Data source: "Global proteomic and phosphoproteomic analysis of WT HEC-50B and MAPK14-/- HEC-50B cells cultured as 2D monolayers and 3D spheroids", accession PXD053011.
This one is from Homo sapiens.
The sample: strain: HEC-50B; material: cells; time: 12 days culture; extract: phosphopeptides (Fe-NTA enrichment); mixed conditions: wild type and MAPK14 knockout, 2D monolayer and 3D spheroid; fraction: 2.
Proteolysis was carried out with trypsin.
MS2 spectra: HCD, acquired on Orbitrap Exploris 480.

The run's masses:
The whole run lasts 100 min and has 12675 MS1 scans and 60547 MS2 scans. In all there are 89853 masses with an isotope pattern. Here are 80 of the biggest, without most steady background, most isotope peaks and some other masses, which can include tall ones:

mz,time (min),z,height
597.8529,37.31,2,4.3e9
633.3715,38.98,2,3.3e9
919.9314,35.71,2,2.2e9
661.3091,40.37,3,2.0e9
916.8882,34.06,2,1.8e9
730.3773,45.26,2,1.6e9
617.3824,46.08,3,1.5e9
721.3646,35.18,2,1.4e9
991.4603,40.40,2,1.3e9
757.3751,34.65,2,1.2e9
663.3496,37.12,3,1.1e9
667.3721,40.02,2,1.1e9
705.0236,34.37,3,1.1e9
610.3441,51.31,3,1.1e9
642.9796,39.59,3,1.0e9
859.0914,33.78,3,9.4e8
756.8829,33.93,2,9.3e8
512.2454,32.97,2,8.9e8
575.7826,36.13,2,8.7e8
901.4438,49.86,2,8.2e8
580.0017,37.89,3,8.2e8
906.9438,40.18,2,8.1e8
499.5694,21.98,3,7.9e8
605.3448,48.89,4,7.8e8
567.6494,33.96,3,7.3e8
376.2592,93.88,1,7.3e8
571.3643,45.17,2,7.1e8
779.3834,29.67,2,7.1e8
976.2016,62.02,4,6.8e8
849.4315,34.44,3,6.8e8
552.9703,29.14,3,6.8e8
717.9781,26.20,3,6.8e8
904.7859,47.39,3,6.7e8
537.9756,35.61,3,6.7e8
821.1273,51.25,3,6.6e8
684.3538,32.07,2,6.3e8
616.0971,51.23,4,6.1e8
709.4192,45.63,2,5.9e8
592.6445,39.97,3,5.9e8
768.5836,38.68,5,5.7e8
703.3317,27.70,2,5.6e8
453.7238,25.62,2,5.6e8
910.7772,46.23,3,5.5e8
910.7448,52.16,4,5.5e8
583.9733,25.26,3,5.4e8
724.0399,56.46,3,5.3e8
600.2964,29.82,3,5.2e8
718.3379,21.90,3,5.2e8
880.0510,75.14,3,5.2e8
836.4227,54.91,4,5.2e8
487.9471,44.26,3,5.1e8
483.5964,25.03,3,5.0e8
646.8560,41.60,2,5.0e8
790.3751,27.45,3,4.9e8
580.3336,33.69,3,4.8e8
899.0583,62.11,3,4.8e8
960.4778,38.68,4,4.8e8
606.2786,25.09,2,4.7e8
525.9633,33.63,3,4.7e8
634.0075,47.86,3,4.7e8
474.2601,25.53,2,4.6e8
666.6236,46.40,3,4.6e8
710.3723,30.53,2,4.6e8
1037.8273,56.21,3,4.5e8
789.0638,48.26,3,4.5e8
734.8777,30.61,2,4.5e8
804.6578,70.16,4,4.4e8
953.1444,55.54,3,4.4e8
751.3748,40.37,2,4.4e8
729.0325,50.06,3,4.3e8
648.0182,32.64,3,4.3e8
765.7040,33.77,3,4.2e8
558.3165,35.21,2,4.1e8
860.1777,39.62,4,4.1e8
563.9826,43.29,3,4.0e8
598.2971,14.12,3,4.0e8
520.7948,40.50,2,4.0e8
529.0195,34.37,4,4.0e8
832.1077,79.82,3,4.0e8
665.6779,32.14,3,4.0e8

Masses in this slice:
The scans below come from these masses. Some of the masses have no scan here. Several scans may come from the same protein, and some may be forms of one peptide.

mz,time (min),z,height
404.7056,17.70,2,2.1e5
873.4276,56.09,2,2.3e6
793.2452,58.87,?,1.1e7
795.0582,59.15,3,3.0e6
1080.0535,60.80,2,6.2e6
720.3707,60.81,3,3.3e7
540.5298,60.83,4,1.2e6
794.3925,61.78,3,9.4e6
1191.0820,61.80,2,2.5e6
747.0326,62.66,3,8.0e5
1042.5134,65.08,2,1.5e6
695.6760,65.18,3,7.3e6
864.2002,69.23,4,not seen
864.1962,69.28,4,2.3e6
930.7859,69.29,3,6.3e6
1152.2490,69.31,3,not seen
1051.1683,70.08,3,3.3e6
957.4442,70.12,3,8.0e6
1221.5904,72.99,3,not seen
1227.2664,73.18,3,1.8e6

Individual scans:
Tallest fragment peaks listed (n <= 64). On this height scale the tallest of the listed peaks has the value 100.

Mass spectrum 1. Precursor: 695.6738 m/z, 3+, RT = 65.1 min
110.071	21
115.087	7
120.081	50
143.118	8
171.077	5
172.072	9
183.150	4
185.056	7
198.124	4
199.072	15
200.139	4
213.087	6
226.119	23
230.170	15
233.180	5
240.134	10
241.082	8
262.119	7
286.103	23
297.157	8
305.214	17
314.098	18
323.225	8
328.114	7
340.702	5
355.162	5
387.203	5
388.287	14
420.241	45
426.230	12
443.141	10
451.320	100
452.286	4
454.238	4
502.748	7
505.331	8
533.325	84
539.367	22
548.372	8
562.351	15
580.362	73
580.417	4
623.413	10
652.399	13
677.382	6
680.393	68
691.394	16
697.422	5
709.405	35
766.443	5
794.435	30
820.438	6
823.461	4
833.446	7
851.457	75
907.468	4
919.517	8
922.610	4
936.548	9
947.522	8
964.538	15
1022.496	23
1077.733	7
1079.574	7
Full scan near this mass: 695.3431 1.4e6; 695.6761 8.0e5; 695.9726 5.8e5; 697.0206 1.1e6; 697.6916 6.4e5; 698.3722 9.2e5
Peak identities:
y1+ 451.320
b2+ 533.325
b5+ 851.457
y2+ 580.362
b3+ 680.393
Imm-F 120.081
b1+ 420.241
y3+ 709.405
b4+ 794.435
y6-H3PO4+ 1022.496
whole tag 305.214
y3-H2O+ 691.394
y2-H2O+ 562.351
b6+ 964.538
a3+ 652.399
a6+ 936.548
int(NG) 172.072
b6-NH3+ 947.522
a2+ 505.331
b7+ 1079.574
b5-H2O+ 833.446
int(FN) 262.119
y4-H2O+ 820.438
a4+ 766.443
y5-H3PO4++ 454.238
a5+ 823.461
y5-H3PO4+ 907.468
Leading candidate: [+304.2071]-DLFNGLDS[+79.9663]EEEK[+304.2071] isolated at M+1
Confidence: 0.99
Other candidates: none

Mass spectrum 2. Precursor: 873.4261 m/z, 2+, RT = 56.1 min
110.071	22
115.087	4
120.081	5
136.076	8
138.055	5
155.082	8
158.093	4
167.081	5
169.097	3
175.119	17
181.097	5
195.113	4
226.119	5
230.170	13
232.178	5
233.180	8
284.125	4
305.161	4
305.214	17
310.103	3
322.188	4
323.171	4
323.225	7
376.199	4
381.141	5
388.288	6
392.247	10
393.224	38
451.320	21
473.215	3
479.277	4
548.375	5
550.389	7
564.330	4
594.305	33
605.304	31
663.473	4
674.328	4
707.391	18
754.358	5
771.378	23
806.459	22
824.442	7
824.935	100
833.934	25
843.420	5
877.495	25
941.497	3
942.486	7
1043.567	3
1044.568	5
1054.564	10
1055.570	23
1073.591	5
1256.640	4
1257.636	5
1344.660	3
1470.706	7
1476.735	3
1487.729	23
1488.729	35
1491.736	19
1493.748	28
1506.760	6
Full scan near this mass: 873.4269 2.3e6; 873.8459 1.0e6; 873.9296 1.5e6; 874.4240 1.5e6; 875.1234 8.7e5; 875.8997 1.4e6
Peak identities:
y3+ 393.224
b3+ 594.305
y5+ 605.304
b6+ 877.495
y7-H3PO4+ 771.378
b5+ 806.459
b4+ 707.391
y1+ 175.119
whole tag 305.214
y10-H3PO4+ 1054.564
b1+ 392.247
p-H3PO4++ 824.442
Imm-F 120.081
y2-NH3+ 305.161
int(PDA) 284.125
y1-NH3+ 158.093
b2+ 479.277
y2+ 322.188
y6-H3PO4+ 674.328
y3-NH3+ 376.199
b8-H3PO4+ 1043.567
Leading candidate: [+304.2071]-SSDLVAPS[+79.9663]PDAFR
Confidence: 0.99
Other candidates: none

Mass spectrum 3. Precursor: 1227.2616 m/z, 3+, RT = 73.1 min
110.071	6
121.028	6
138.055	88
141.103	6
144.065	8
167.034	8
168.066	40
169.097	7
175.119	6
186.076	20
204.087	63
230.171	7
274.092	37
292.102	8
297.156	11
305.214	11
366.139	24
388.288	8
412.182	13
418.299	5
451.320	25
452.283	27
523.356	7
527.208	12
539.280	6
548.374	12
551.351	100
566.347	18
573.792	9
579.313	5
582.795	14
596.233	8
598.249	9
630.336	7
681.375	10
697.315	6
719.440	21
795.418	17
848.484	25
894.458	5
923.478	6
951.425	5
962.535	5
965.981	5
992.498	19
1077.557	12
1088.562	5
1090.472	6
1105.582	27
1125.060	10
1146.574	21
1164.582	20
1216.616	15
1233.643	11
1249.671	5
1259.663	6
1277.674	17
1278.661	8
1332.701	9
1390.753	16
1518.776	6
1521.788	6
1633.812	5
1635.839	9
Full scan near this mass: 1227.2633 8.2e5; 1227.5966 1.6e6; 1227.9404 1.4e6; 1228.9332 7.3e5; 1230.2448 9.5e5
Peak identities:
b2+ 551.351
b1+ 452.283
y7-H3PO4+ 1105.582
b5+ 848.484
y1+ 451.320
b4+ 719.440
b8-H2O+ 1146.574
b8+ 1164.582
y6-H3PO4+ 992.498
y2+ 566.347
y4+ 795.418
b9+ 1277.674
b10+ 1390.753
int(PAEN) 412.182
int(PAEND) 527.208
b7+ 1077.557
int(PAQ) 297.156
whole tag 305.214
y8-H3PO4+ 1233.643
y3+ 681.375
y9-H3PO4+ 1332.701
int(PAQDGE) 598.249
a2+ 523.356
int(PA) 169.097
y6+ 1090.472
int(PA-CO) 141.103
y11-H3PO4+ 1518.776
b9-H2O+ 1259.663
y5+ 923.478
b6+ 962.535
a9+ 1249.671
b12-H2O+ 1633.812
Leading candidate: [+304.2071]-FVPAENDSILM[+15.9949]NPAQDGEVQLS[+79.9663]QNDDK[+304.2071] isolated at M+1
Confidence: 0.90
Other candidates: none

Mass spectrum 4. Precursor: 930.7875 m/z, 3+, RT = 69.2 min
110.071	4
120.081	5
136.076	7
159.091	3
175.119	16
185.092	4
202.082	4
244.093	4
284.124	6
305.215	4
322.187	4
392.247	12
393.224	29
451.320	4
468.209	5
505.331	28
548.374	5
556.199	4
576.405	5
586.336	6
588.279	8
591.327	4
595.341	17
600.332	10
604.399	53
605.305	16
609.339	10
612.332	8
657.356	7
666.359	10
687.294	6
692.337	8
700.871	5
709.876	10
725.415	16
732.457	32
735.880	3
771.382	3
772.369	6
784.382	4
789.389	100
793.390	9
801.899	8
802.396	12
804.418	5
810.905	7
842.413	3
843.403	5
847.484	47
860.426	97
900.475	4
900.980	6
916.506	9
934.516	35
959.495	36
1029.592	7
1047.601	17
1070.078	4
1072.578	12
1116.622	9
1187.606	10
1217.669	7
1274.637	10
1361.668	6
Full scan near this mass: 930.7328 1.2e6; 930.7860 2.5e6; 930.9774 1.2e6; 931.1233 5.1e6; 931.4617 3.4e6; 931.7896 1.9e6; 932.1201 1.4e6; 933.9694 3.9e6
Relative to scan 2, this peptide measures about 1044.50 Da heavier. Shared peaks include that scan's b1+, y1+, y2+, y3+ and y5+.
Peak identities:
y7+ 789.389
y8+ 860.426
b3+ 604.399
b5+ 847.484
y9+ 959.495
b6+ 934.516
b4+ 732.457
y3+ 393.224
b2+ 505.331
b7+ 1047.601
y5+ 605.305
y1+ 175.119
b1+ 392.247
y10+ 1072.578
y11+ 1187.606
y12+ 1274.637
b8-H3PO4+ 1116.622
b6-H2O+ 916.506
y6+ 692.337
y5-NH3+ 588.279
b9-H3PO4+ 1217.669
b7-H2O+ 1029.592
y13+ 1361.668
y7-NH3+ 772.369
int(PDA) 284.124
y8-NH3+ 843.403
a3+ 576.405
Imm-F 120.081
int(PSPDA) 468.209
whole tag 305.215
int(QD) 244.093
int(PS) 185.092
int(NS) 202.082
y2+ 322.187
y7-H2O+ 771.382
y8-H2O+ 842.413
Leading candidate: [+304.2071]-SLVQDSLS[+79.9663]TNSSDLVAPSPDAFR
Confidence: 0.75
Other candidates: [+304.2071]-SLVQDSLST[+79.9663]NSSDLVAPSPDAFR 0.20
The doubt is over which residue is modified.

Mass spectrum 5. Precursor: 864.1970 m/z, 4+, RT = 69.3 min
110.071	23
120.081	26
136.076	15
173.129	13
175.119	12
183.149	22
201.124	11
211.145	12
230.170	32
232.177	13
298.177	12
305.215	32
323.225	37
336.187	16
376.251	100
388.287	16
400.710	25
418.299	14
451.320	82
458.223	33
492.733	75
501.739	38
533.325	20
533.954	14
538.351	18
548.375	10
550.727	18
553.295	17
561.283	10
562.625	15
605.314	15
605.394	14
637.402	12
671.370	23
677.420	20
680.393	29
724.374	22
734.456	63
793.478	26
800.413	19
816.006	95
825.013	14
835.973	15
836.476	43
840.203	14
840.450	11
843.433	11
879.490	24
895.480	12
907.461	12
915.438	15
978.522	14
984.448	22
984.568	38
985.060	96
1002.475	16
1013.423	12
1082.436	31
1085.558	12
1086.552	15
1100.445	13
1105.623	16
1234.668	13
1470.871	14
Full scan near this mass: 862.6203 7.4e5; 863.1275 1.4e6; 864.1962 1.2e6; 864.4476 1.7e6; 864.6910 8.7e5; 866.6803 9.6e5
Peak identities:
b1+ 376.251
y1+ 451.320
y3+ 734.456
y11++ 984.568
whole tag 305.215
b7-H2O+ 1082.436
y9++ 879.490
b4-H3PO4+ 671.370
b5-H3PO4+ 800.413
b7-H3PO4+ 1002.475
y8++ 835.973
b6-H3PO4+ 915.438
Imm-Y 136.076
y5+ 978.522
b7+ 1100.445
int(PIS) 298.177
y2+ 637.402
b6+ 1013.423
Leading candidate: [+304.2071]-APS[+79.9663]EEDSLSSVPISPYK[+304.2071]DEPWK[+304.2071]
Confidence: 0.99
Other candidates: none

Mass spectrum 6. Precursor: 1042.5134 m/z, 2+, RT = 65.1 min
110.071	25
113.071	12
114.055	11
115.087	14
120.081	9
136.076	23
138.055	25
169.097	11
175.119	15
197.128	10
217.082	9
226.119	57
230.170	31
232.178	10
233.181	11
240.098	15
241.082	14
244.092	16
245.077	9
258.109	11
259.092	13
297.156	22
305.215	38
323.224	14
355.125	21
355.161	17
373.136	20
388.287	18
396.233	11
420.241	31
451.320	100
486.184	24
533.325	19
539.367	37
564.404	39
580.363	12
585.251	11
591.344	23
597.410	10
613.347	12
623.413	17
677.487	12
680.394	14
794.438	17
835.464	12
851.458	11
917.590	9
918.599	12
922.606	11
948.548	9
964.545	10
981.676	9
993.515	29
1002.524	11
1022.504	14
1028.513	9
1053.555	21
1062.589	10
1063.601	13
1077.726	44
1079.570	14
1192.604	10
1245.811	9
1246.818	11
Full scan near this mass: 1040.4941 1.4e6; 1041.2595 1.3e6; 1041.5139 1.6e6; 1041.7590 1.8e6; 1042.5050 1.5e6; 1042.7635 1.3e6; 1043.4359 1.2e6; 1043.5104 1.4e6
Peak identities:
y1+ 451.320
whole tag 305.215
b1+ 420.241
p-H3PO4++ 993.515
b2+ 533.325
b4+ 794.438
y6-H3PO4+ 1022.504
b3+ 680.394
b7+ 1079.570
y2+ 580.363
b5+ 851.458
b6+ 964.545
y8-H3PO4+ 1192.604
Imm-F 120.081
Leading candidate: [+304.2071]-DLFNGLDS[+79.9663]EEEK[+304.2071]
Confidence: 0.99
Other candidates: none

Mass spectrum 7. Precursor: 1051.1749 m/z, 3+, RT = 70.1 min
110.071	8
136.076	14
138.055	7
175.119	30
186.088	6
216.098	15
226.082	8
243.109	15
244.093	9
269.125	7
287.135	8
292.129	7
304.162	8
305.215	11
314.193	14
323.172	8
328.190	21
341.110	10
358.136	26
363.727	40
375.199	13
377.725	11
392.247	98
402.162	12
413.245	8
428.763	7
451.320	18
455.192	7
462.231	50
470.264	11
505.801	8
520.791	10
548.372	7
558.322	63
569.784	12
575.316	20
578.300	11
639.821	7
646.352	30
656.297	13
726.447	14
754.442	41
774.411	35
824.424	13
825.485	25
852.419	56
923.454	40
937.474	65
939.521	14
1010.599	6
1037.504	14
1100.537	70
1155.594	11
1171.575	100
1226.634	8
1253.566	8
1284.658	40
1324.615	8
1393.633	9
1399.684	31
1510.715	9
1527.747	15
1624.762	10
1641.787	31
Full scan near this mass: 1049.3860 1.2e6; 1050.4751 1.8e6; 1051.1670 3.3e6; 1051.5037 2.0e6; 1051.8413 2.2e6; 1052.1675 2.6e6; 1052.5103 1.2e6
Peak identities:
y10+ 1171.575
b1+ 392.247
y9+ 1100.537
y8+ 937.474
b3-H3PO4+ 558.322
b5+ 852.419
y4+ 462.231
b5-H3PO4+ 754.442
b6+ 923.454
y11+ 1284.658
y7+ 774.411
y12+ 1399.684
y14+ 1641.787
y1+ 175.119
y6+ 646.352
int(NQD) 358.136
b6-H3PO4+ 825.485
y5+ 575.316
int(NT) 216.098
int(NQ) 243.109
y13+ 1527.747
b7+ 1037.504
Imm-Y 136.076
b7-H3PO4+ 939.521
a5+ 824.424
y3+ 375.199
b3+ 656.297
int(ANTD) 402.162
b9-H3PO4+ 1155.594
whole tag 305.215
b13+ 1624.762
b12+ 1510.715
int(QD) 244.093
b11-H2O+ 1393.633
y2-NH3+ 287.135
y2+ 304.162
b10+ 1324.615
b10-H3PO4+ 1226.634
b9+ 1253.566
int(YYQ) 455.192
int(YQ) 292.129
int(AN) 186.088
Leading candidate: [+304.2071]-SPS[+79.9663]PVANTDASVNQDIAYYQALSAER
Confidence: 0.90
Other candidates: none

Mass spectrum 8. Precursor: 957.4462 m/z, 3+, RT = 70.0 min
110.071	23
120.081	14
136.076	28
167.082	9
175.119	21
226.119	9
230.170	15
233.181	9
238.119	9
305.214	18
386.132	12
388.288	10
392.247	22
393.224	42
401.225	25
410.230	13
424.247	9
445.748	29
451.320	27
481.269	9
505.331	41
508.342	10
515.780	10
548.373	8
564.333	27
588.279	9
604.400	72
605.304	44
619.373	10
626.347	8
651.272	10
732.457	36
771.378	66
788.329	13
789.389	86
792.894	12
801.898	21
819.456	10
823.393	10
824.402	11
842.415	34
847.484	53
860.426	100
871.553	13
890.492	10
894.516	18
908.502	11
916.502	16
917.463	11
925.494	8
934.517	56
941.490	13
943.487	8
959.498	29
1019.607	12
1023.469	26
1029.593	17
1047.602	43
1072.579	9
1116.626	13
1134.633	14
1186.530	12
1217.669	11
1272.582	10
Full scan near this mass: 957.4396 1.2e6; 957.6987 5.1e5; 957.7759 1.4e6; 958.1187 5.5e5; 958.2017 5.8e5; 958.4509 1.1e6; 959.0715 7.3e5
Relative to scan 2, this peptide measures about 1124.48 Da heavier. Shared peaks include that scan's b1+, y1+, y3+ and y5+.
Peak identities:
y8+ 860.426
y7+ 789.389
b3+ 604.400
y7-H2O+ 771.378
b6+ 934.517
b5+ 847.484
y5+ 605.304
b7+ 1047.602
y3+ 393.224
b2+ 505.331
b4+ 732.457
y8-H2O+ 842.415
y9+ 959.498
b1+ 392.247
y1+ 175.119
whole tag 305.214
b7-H2O+ 1029.593
b6-H2O+ 916.502
Imm-F 120.081
b8+ 1134.633
b8-H2O+ 1116.626
y9-H2O+ 941.490
a7+ 1019.607
b9-H2O+ 1217.669
y5-NH3+ 588.279
y10+ 1072.579
Leading candidate: [+304.2071]-SLVQDSLSTNS[+79.9663]S[+79.9663]DLVAPSPDAFR
Confidence: 0.70
Other candidates: [+304.2071]-SLVQDSLST[+79.9663]NSS[+79.9663]DLVAPSPDAFR 0.15; [+304.2071]-SLVQDSLST[+79.9663]NS[+79.9663]SDLVAPSPDAFR 0.10
The doubt is over which residue is modified.

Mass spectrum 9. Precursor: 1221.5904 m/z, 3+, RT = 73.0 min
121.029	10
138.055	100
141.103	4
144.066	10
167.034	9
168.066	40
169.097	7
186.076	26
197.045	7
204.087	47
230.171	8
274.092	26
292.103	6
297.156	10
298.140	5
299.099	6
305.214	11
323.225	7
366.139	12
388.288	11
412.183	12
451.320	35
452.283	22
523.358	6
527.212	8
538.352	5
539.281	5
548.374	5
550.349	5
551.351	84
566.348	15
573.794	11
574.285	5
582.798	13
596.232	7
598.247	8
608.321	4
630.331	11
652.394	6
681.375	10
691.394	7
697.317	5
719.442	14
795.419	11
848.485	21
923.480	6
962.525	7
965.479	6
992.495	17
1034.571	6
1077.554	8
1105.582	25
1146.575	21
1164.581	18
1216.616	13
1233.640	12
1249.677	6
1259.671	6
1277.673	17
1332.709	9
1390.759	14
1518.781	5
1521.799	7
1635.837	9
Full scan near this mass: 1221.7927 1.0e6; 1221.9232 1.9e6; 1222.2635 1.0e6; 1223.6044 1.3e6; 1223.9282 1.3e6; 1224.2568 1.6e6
Peak identities:
b2+ 551.351
y1+ 451.320
y7-H3PO4+ 1105.582
b1+ 452.283
b5+ 848.485
b8-H2O+ 1146.575
b8+ 1164.581
y6-H3PO4+ 992.495
b9+ 1277.673
y2+ 566.348
b4+ 719.442
b10+ 1390.759
int(PAEN) 412.183
y8-H3PO4+ 1233.640
whole tag 305.214
y4+ 795.419
y3+ 681.375
int(PAQ) 297.156
b12+ 1635.837
y9-H3PO4+ 1332.709
int(PAEND) 527.212
int(PAQDGE) 598.247
b7+ 1077.554
b6+ 962.525
int(PA) 169.097
b11+ 1521.799
b9-H2O+ 1259.671
y5+ 923.480
y15-H3PO4++ 965.479
a9+ 1249.677
a2+ 523.358
int(PAE) 298.140
y11-H3PO4+ 1518.781
int(PA-CO) 141.103
Leading candidate: [+304.2071]-FVPAENDSILMNPAQDGEVQLS[+79.9663]QNDDK[+304.2071]
Confidence: 0.99
Other candidates: none

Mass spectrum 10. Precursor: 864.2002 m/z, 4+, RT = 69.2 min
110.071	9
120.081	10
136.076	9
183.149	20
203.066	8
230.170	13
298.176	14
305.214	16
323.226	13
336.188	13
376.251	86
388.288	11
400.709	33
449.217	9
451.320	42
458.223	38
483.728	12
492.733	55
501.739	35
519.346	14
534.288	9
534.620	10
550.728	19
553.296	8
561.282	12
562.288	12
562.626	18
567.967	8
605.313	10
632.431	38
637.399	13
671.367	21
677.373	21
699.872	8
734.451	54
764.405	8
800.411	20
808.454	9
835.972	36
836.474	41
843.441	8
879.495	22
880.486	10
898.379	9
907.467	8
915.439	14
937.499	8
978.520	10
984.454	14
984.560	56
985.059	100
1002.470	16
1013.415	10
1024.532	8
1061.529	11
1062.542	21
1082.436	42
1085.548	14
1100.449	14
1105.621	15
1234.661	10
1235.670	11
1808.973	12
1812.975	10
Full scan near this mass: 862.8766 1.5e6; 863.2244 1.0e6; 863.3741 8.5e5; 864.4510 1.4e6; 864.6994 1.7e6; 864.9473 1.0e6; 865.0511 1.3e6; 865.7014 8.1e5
Same precursor as scan 5 and at about the same time. The peaks in common include scan 5's b7+, y1+, y2+, y3+, y5+, y8++, y9++ and y11++.
Peak identities:
y11++ 13C 985.059
b1+ 376.251
y11++ 984.560
y3+ 734.451
b7-H2O+ 1082.436
y1+ 451.320
y8++ 13C 836.474
y8++ 835.972
y9++ 879.495
b4-H3PO4+ 671.367
b5-H3PO4+ 800.411
b7-H3PO4+ 1002.470
whole tag 305.214
b6-H3PO4+ 915.439
b7+ 1100.449
int(PIS) 298.176
y2+ 637.399
b6+ 1013.415
y5+ 978.520
b5+ 898.379
int(PYK[+304.2071]D) 808.454
Imm-Y 136.076
int(PYK[+304.2071]DE) 937.499
Leading candidate: [+304.2071]-APS[+79.9663]EEDSLSSVPISPYK[+304.2071]DEPWK[+304.2071]
Confidence: 0.99
Other candidates: none

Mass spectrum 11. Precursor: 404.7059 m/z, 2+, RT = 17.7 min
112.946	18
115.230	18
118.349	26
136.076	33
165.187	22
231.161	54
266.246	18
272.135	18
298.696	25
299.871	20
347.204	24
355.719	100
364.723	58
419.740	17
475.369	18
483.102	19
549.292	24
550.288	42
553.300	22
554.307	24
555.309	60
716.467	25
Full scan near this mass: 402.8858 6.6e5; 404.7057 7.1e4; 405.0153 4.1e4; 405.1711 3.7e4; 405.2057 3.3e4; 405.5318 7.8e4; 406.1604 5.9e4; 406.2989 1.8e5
Peak identities: no assignments
Leading candidate: no confident match

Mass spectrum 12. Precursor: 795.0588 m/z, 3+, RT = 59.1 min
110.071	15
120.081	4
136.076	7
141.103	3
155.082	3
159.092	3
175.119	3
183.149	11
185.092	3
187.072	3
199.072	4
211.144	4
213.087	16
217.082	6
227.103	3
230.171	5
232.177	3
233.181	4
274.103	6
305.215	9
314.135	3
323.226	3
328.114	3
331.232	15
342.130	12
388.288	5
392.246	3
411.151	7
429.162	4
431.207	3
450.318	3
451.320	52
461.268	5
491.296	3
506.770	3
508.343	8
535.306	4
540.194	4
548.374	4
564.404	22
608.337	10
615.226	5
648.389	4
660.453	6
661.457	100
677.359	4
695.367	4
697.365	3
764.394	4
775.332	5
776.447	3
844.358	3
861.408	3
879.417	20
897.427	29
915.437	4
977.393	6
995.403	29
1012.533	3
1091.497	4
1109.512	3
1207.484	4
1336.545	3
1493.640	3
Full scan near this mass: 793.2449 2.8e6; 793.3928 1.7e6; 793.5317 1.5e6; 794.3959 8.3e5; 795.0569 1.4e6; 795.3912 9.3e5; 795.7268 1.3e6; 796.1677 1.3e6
Peak identities:
y3+ 661.457
y1+ 451.320
b6+ 995.403
b6-H3PO4+ 897.427
y2+ 564.404
int(DP) 213.087
y3++ 331.232
int(PDE) 342.130
int(IP-CO) 183.149
b3-H3PO4+ 608.337
whole tag 305.215
int(SEG) 274.103
int(ES) 217.082
b6-H2O+ 977.393
b4-H2O+ 775.332
int(PDESEG) 615.226
b2-H3PO4+ 461.268
int(PDES) 429.162
Imm-F 120.081
b4-H3PO4+ 695.367
int(IP) 211.144
int(ES-H2O) 199.072
b8+ 1207.484
int(EG) 187.072
b8-H3PO4+ 1109.512
int(DPD) 328.114
b1+ 392.246
int(DP-CO) 185.092
Leading candidate: [+304.2071]-SS[+79.9663]FSSDPDESEGIPLK[+304.2071]
Confidence: 0.90
Other candidates: none

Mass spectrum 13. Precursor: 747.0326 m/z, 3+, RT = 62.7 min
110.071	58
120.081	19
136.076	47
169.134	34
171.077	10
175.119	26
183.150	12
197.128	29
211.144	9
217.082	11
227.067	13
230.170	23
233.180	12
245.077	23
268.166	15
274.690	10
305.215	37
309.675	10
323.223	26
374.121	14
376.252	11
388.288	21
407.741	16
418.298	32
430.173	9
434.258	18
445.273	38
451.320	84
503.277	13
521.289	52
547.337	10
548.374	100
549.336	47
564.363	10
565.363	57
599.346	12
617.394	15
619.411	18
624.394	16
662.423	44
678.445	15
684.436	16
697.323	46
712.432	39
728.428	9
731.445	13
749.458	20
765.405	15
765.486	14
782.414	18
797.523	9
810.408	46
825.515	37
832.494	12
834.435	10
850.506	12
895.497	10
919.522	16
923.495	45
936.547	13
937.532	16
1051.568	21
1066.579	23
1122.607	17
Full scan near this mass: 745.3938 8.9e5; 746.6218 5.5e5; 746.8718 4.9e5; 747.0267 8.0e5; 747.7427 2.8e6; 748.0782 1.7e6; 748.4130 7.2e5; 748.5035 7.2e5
Peak identities:
y2+ 548.374
y1+ 451.320
Imm-Y 136.076
b2+ 549.336
b3+ 662.423
whole tag 305.215
b1+ 418.298
b7+ 1066.579
b4+ 749.458
b6+ 937.532
b6-H2O+ 919.522
y3-H3PO4+ 617.394
b4-H2O+ 731.445
b5-H2O+ 832.494
b5+ 850.506
y2++ 274.690
Leading candidate: [+304.2071]-LMLSTSEYS[+79.9663]QS[+79.9663]PK[+304.2071]
Confidence: 0.85
Other candidates: [+304.2071]-LMLSTSEY[+79.9663]SQS[+79.9663]PK[+304.2071] 0.05
The doubt is over which residue is modified.

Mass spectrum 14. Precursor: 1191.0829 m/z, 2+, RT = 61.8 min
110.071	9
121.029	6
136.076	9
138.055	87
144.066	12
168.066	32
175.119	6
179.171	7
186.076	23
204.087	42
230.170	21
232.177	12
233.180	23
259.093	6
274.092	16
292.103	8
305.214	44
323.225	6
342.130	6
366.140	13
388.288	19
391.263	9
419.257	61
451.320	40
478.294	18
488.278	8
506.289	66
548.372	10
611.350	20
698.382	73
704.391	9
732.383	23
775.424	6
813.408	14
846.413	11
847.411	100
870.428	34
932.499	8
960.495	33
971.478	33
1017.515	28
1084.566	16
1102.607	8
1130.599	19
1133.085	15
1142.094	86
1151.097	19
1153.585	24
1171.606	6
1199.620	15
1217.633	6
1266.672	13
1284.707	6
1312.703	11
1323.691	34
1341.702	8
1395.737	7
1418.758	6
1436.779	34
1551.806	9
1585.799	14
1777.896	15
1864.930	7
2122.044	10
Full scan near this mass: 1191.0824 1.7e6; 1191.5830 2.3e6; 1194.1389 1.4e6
Peak identities:
b5+ 847.411
p-H3PO4++ 1142.094
y3+ 698.382
b2+ 506.289
b1+ 419.257
whole tag 305.214
y1+ 451.320
y11-H3PO4+ 1436.779
y5+ 870.428
y10-H3PO4+ 1323.691
y6+ 971.478
b6+ 960.495
b7+ 1017.515
y8-H3PO4+ 1153.585
b4+ 732.383
y2+ 611.350
b8+ 1130.599
a2+ 478.294
y7+ 1084.566
b9-H3PO4+ 1199.620
y14-H3PO4+ 1777.896
y4+ 813.408
b13-H3PO4+ 1585.799
y9-H3PO4+ 1266.672
b10-H3PO4+ 1312.703
a4+ 704.391
a1+ 391.263
y12-H3PO4+ 1551.806
a8+ 1102.607
b2-H2O+ 488.278
a6+ 932.499
y15-H3PO4+ 1864.930
int(PED) 342.130
Leading candidate: [+304.2071]-NSPEDLGLS[+79.9663]LTGDSC[+57.0215]K[+304.2071]
Confidence: 0.98
Other candidates: none

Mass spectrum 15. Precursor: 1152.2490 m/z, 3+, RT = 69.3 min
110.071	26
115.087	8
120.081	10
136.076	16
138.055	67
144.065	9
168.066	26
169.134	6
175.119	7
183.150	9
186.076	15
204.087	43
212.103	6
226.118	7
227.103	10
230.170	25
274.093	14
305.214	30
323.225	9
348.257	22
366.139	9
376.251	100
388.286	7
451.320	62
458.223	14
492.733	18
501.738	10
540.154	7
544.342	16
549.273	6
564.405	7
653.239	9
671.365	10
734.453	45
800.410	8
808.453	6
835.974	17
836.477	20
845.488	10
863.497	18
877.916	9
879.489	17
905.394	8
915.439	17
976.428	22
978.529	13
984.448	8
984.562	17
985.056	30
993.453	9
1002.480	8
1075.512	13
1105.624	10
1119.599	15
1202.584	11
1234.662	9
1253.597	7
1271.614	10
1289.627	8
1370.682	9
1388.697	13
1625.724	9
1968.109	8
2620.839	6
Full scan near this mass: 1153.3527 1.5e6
Peak identities:
b1+ 376.251
y1+ 451.320
y3+ 734.453
whole tag 305.214
y11++ 13C 985.056
a1+ 348.257
y8++ 13C 836.477
y4+ 863.497
b6-H3PO4+ 915.439
y8++ 835.974
y9++ 879.489
y11++ 984.562
Imm-Y 136.076
y5+ 978.529
b11-H3PO4+ 1388.697
b9-H3PO4+ 1202.584
y4-H2O+ 845.488
int(EP) 227.103
b4-H3PO4+ 671.365
b7-H3PO4+ 1002.480
b10-H3PO4+ 1289.627
y11+ 1968.109
b5-H3PO4+ 800.410
int(PYK[+304.2071]D) 808.453
Leading candidate: [+304.2071]-APS[+79.9663]EEDSLSSVPISPYK[+304.2071]DEPWK[+304.2071] isolated at M+1
Confidence: 0.90
Other candidates: none

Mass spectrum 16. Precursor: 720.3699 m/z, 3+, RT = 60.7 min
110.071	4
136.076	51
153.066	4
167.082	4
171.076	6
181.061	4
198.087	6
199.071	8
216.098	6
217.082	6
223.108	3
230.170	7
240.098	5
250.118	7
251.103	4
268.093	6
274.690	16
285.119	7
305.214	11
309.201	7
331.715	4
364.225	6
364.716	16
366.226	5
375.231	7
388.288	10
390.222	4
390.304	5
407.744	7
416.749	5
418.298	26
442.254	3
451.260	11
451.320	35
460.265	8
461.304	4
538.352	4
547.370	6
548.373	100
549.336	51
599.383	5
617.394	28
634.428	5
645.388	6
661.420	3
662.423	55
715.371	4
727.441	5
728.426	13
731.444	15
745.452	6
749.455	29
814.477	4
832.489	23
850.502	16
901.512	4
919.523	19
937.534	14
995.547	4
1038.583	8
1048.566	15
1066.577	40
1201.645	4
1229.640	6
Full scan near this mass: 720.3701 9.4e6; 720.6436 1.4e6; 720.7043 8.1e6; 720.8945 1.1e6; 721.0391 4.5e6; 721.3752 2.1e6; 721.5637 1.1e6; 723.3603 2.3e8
Compared with scan 13, this peptide measures about 79.99 Da lighter. Shared peaks include that scan's b3+, b4+, b5+, b6+, b7+, y1+, y2+ and y2++.
Peak identities:
y2+ 548.373
b3+ 662.423
b2+ 549.336
Imm-Y 136.076
b7+ 1066.577
y1+ 451.320
b4+ 749.455
y3-H3PO4+ 617.394
b1+ 418.298
b5-H2O+ 832.489
b6-H2O+ 919.523
b5+ 850.502
y2++ 274.690
b7-H2O+ 1048.566
b4-H2O+ 731.444
b6+ 937.534
whole tag 305.214
int(SE-H2O) 199.071
a7+ 1038.583
y3-H3PO4++ 309.201
int(SQ-H2O) 198.087
int(SE) 217.082
b8+ 1229.640
y4-H3PO4+ 745.452
int(SQ) 216.098
y5-H3PO4++ 416.749
a1+ 390.304
a3+ 634.428
y3+ 715.371
y6-H3PO4+ 995.547
a8+ 1201.645
int(YS) 251.103
int(YS-CO) 223.108
Leading candidate: [+304.2071]-LMLSTSEYSQS[+79.9663]PK[+304.2071]
Confidence: 0.99
Other candidates: none

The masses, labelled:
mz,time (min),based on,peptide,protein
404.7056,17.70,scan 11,not assigned,-
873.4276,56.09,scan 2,[+304.2071]-SSDLVAPS[+79.9663]PDAFR,TP53BP1
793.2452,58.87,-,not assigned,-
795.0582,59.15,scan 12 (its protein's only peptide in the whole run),[+304.2071]-SS[+79.9663]FSSDPDESEGIPLK[+304.2071],MKI67 (rests on one peptide)
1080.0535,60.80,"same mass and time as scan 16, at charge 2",[+304.2071]-LMLSTSEYSQS[+79.9663]PK[+304.2071],TP53BP1
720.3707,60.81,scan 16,[+304.2071]-LMLSTSEYSQS[+79.9663]PK[+304.2071],TP53BP1
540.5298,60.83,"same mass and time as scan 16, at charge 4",[+304.2071]-LMLSTSEYSQS[+79.9663]PK[+304.2071],TP53BP1
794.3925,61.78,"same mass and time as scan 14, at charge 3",[+304.2071]-NSPEDLGLS[+79.9663]LTGDSC[+57.0215]K[+304.2071],TP53BP1
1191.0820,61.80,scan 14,[+304.2071]-NSPEDLGLS[+79.9663]LTGDSC[+57.0215]K[+304.2071],TP53BP1
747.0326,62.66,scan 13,[+304.2071]-LMLSTSEYS[+79.9663]QS[+79.9663]PK[+304.2071] (site uncertain),TP53BP1
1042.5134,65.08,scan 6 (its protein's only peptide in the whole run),[+304.2071]-DLFNGLDS[+79.9663]EEEK[+304.2071],LYSMD1 (rests on one peptide)
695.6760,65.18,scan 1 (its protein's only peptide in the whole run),[+304.2071]-DLFNGLDS[+79.9663]EEEK[+304.2071] isolated at M+1,LYSMD1 (rests on one peptide)
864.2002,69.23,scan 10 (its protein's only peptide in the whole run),[+304.2071]-APS[+79.9663]EEDSLSSVPISPYK[+304.2071]DEPWK[+304.2071],MRPS18B (rests on one peptide)
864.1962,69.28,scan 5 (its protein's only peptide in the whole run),[+304.2071]-APS[+79.9663]EEDSLSSVPISPYK[+304.2071]DEPWK[+304.2071],MRPS18B (rests on one peptide)
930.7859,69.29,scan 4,[+304.2071]-SLVQDSLS[+79.9663]TNSSDLVAPSPDAFR (site uncertain),TP53BP1
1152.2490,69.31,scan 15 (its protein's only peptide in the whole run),[+304.2071]-APS[+79.9663]EEDSLSSVPISPYK[+304.2071]DEPWK[+304.2071] isolated at M+1,MRPS18B (rests on one peptide)
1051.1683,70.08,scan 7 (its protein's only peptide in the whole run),[+304.2071]-SPS[+79.9663]PVANTDASVNQDIAYYQALSAER,SYNE1 (rests on one peptide)
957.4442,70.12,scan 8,[+304.2071]-SLVQDSLSTNS[+79.9663]S[+79.9663]DLVAPSPDAFR (site uncertain),TP53BP1
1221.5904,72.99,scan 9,[+304.2071]-FVPAENDSILMNPAQDGEVQLS[+79.9663]QNDDK[+304.2071],TP53BP1
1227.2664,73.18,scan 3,[+304.2071]-FVPAENDSILM[+15.9949]NPAQDGEVQLS[+79.9663]QNDDK[+304.2071] isolated at M+1,TP53BP1

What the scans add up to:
- Scans 2, 3, 4, 8, 9, 13, 14 and 16: 5 peptides of TP53-binding protein 1 (TP53BP1, Q12888). These scans cover residues 349-371, 499-527 and 559-585 of its 1972 residues.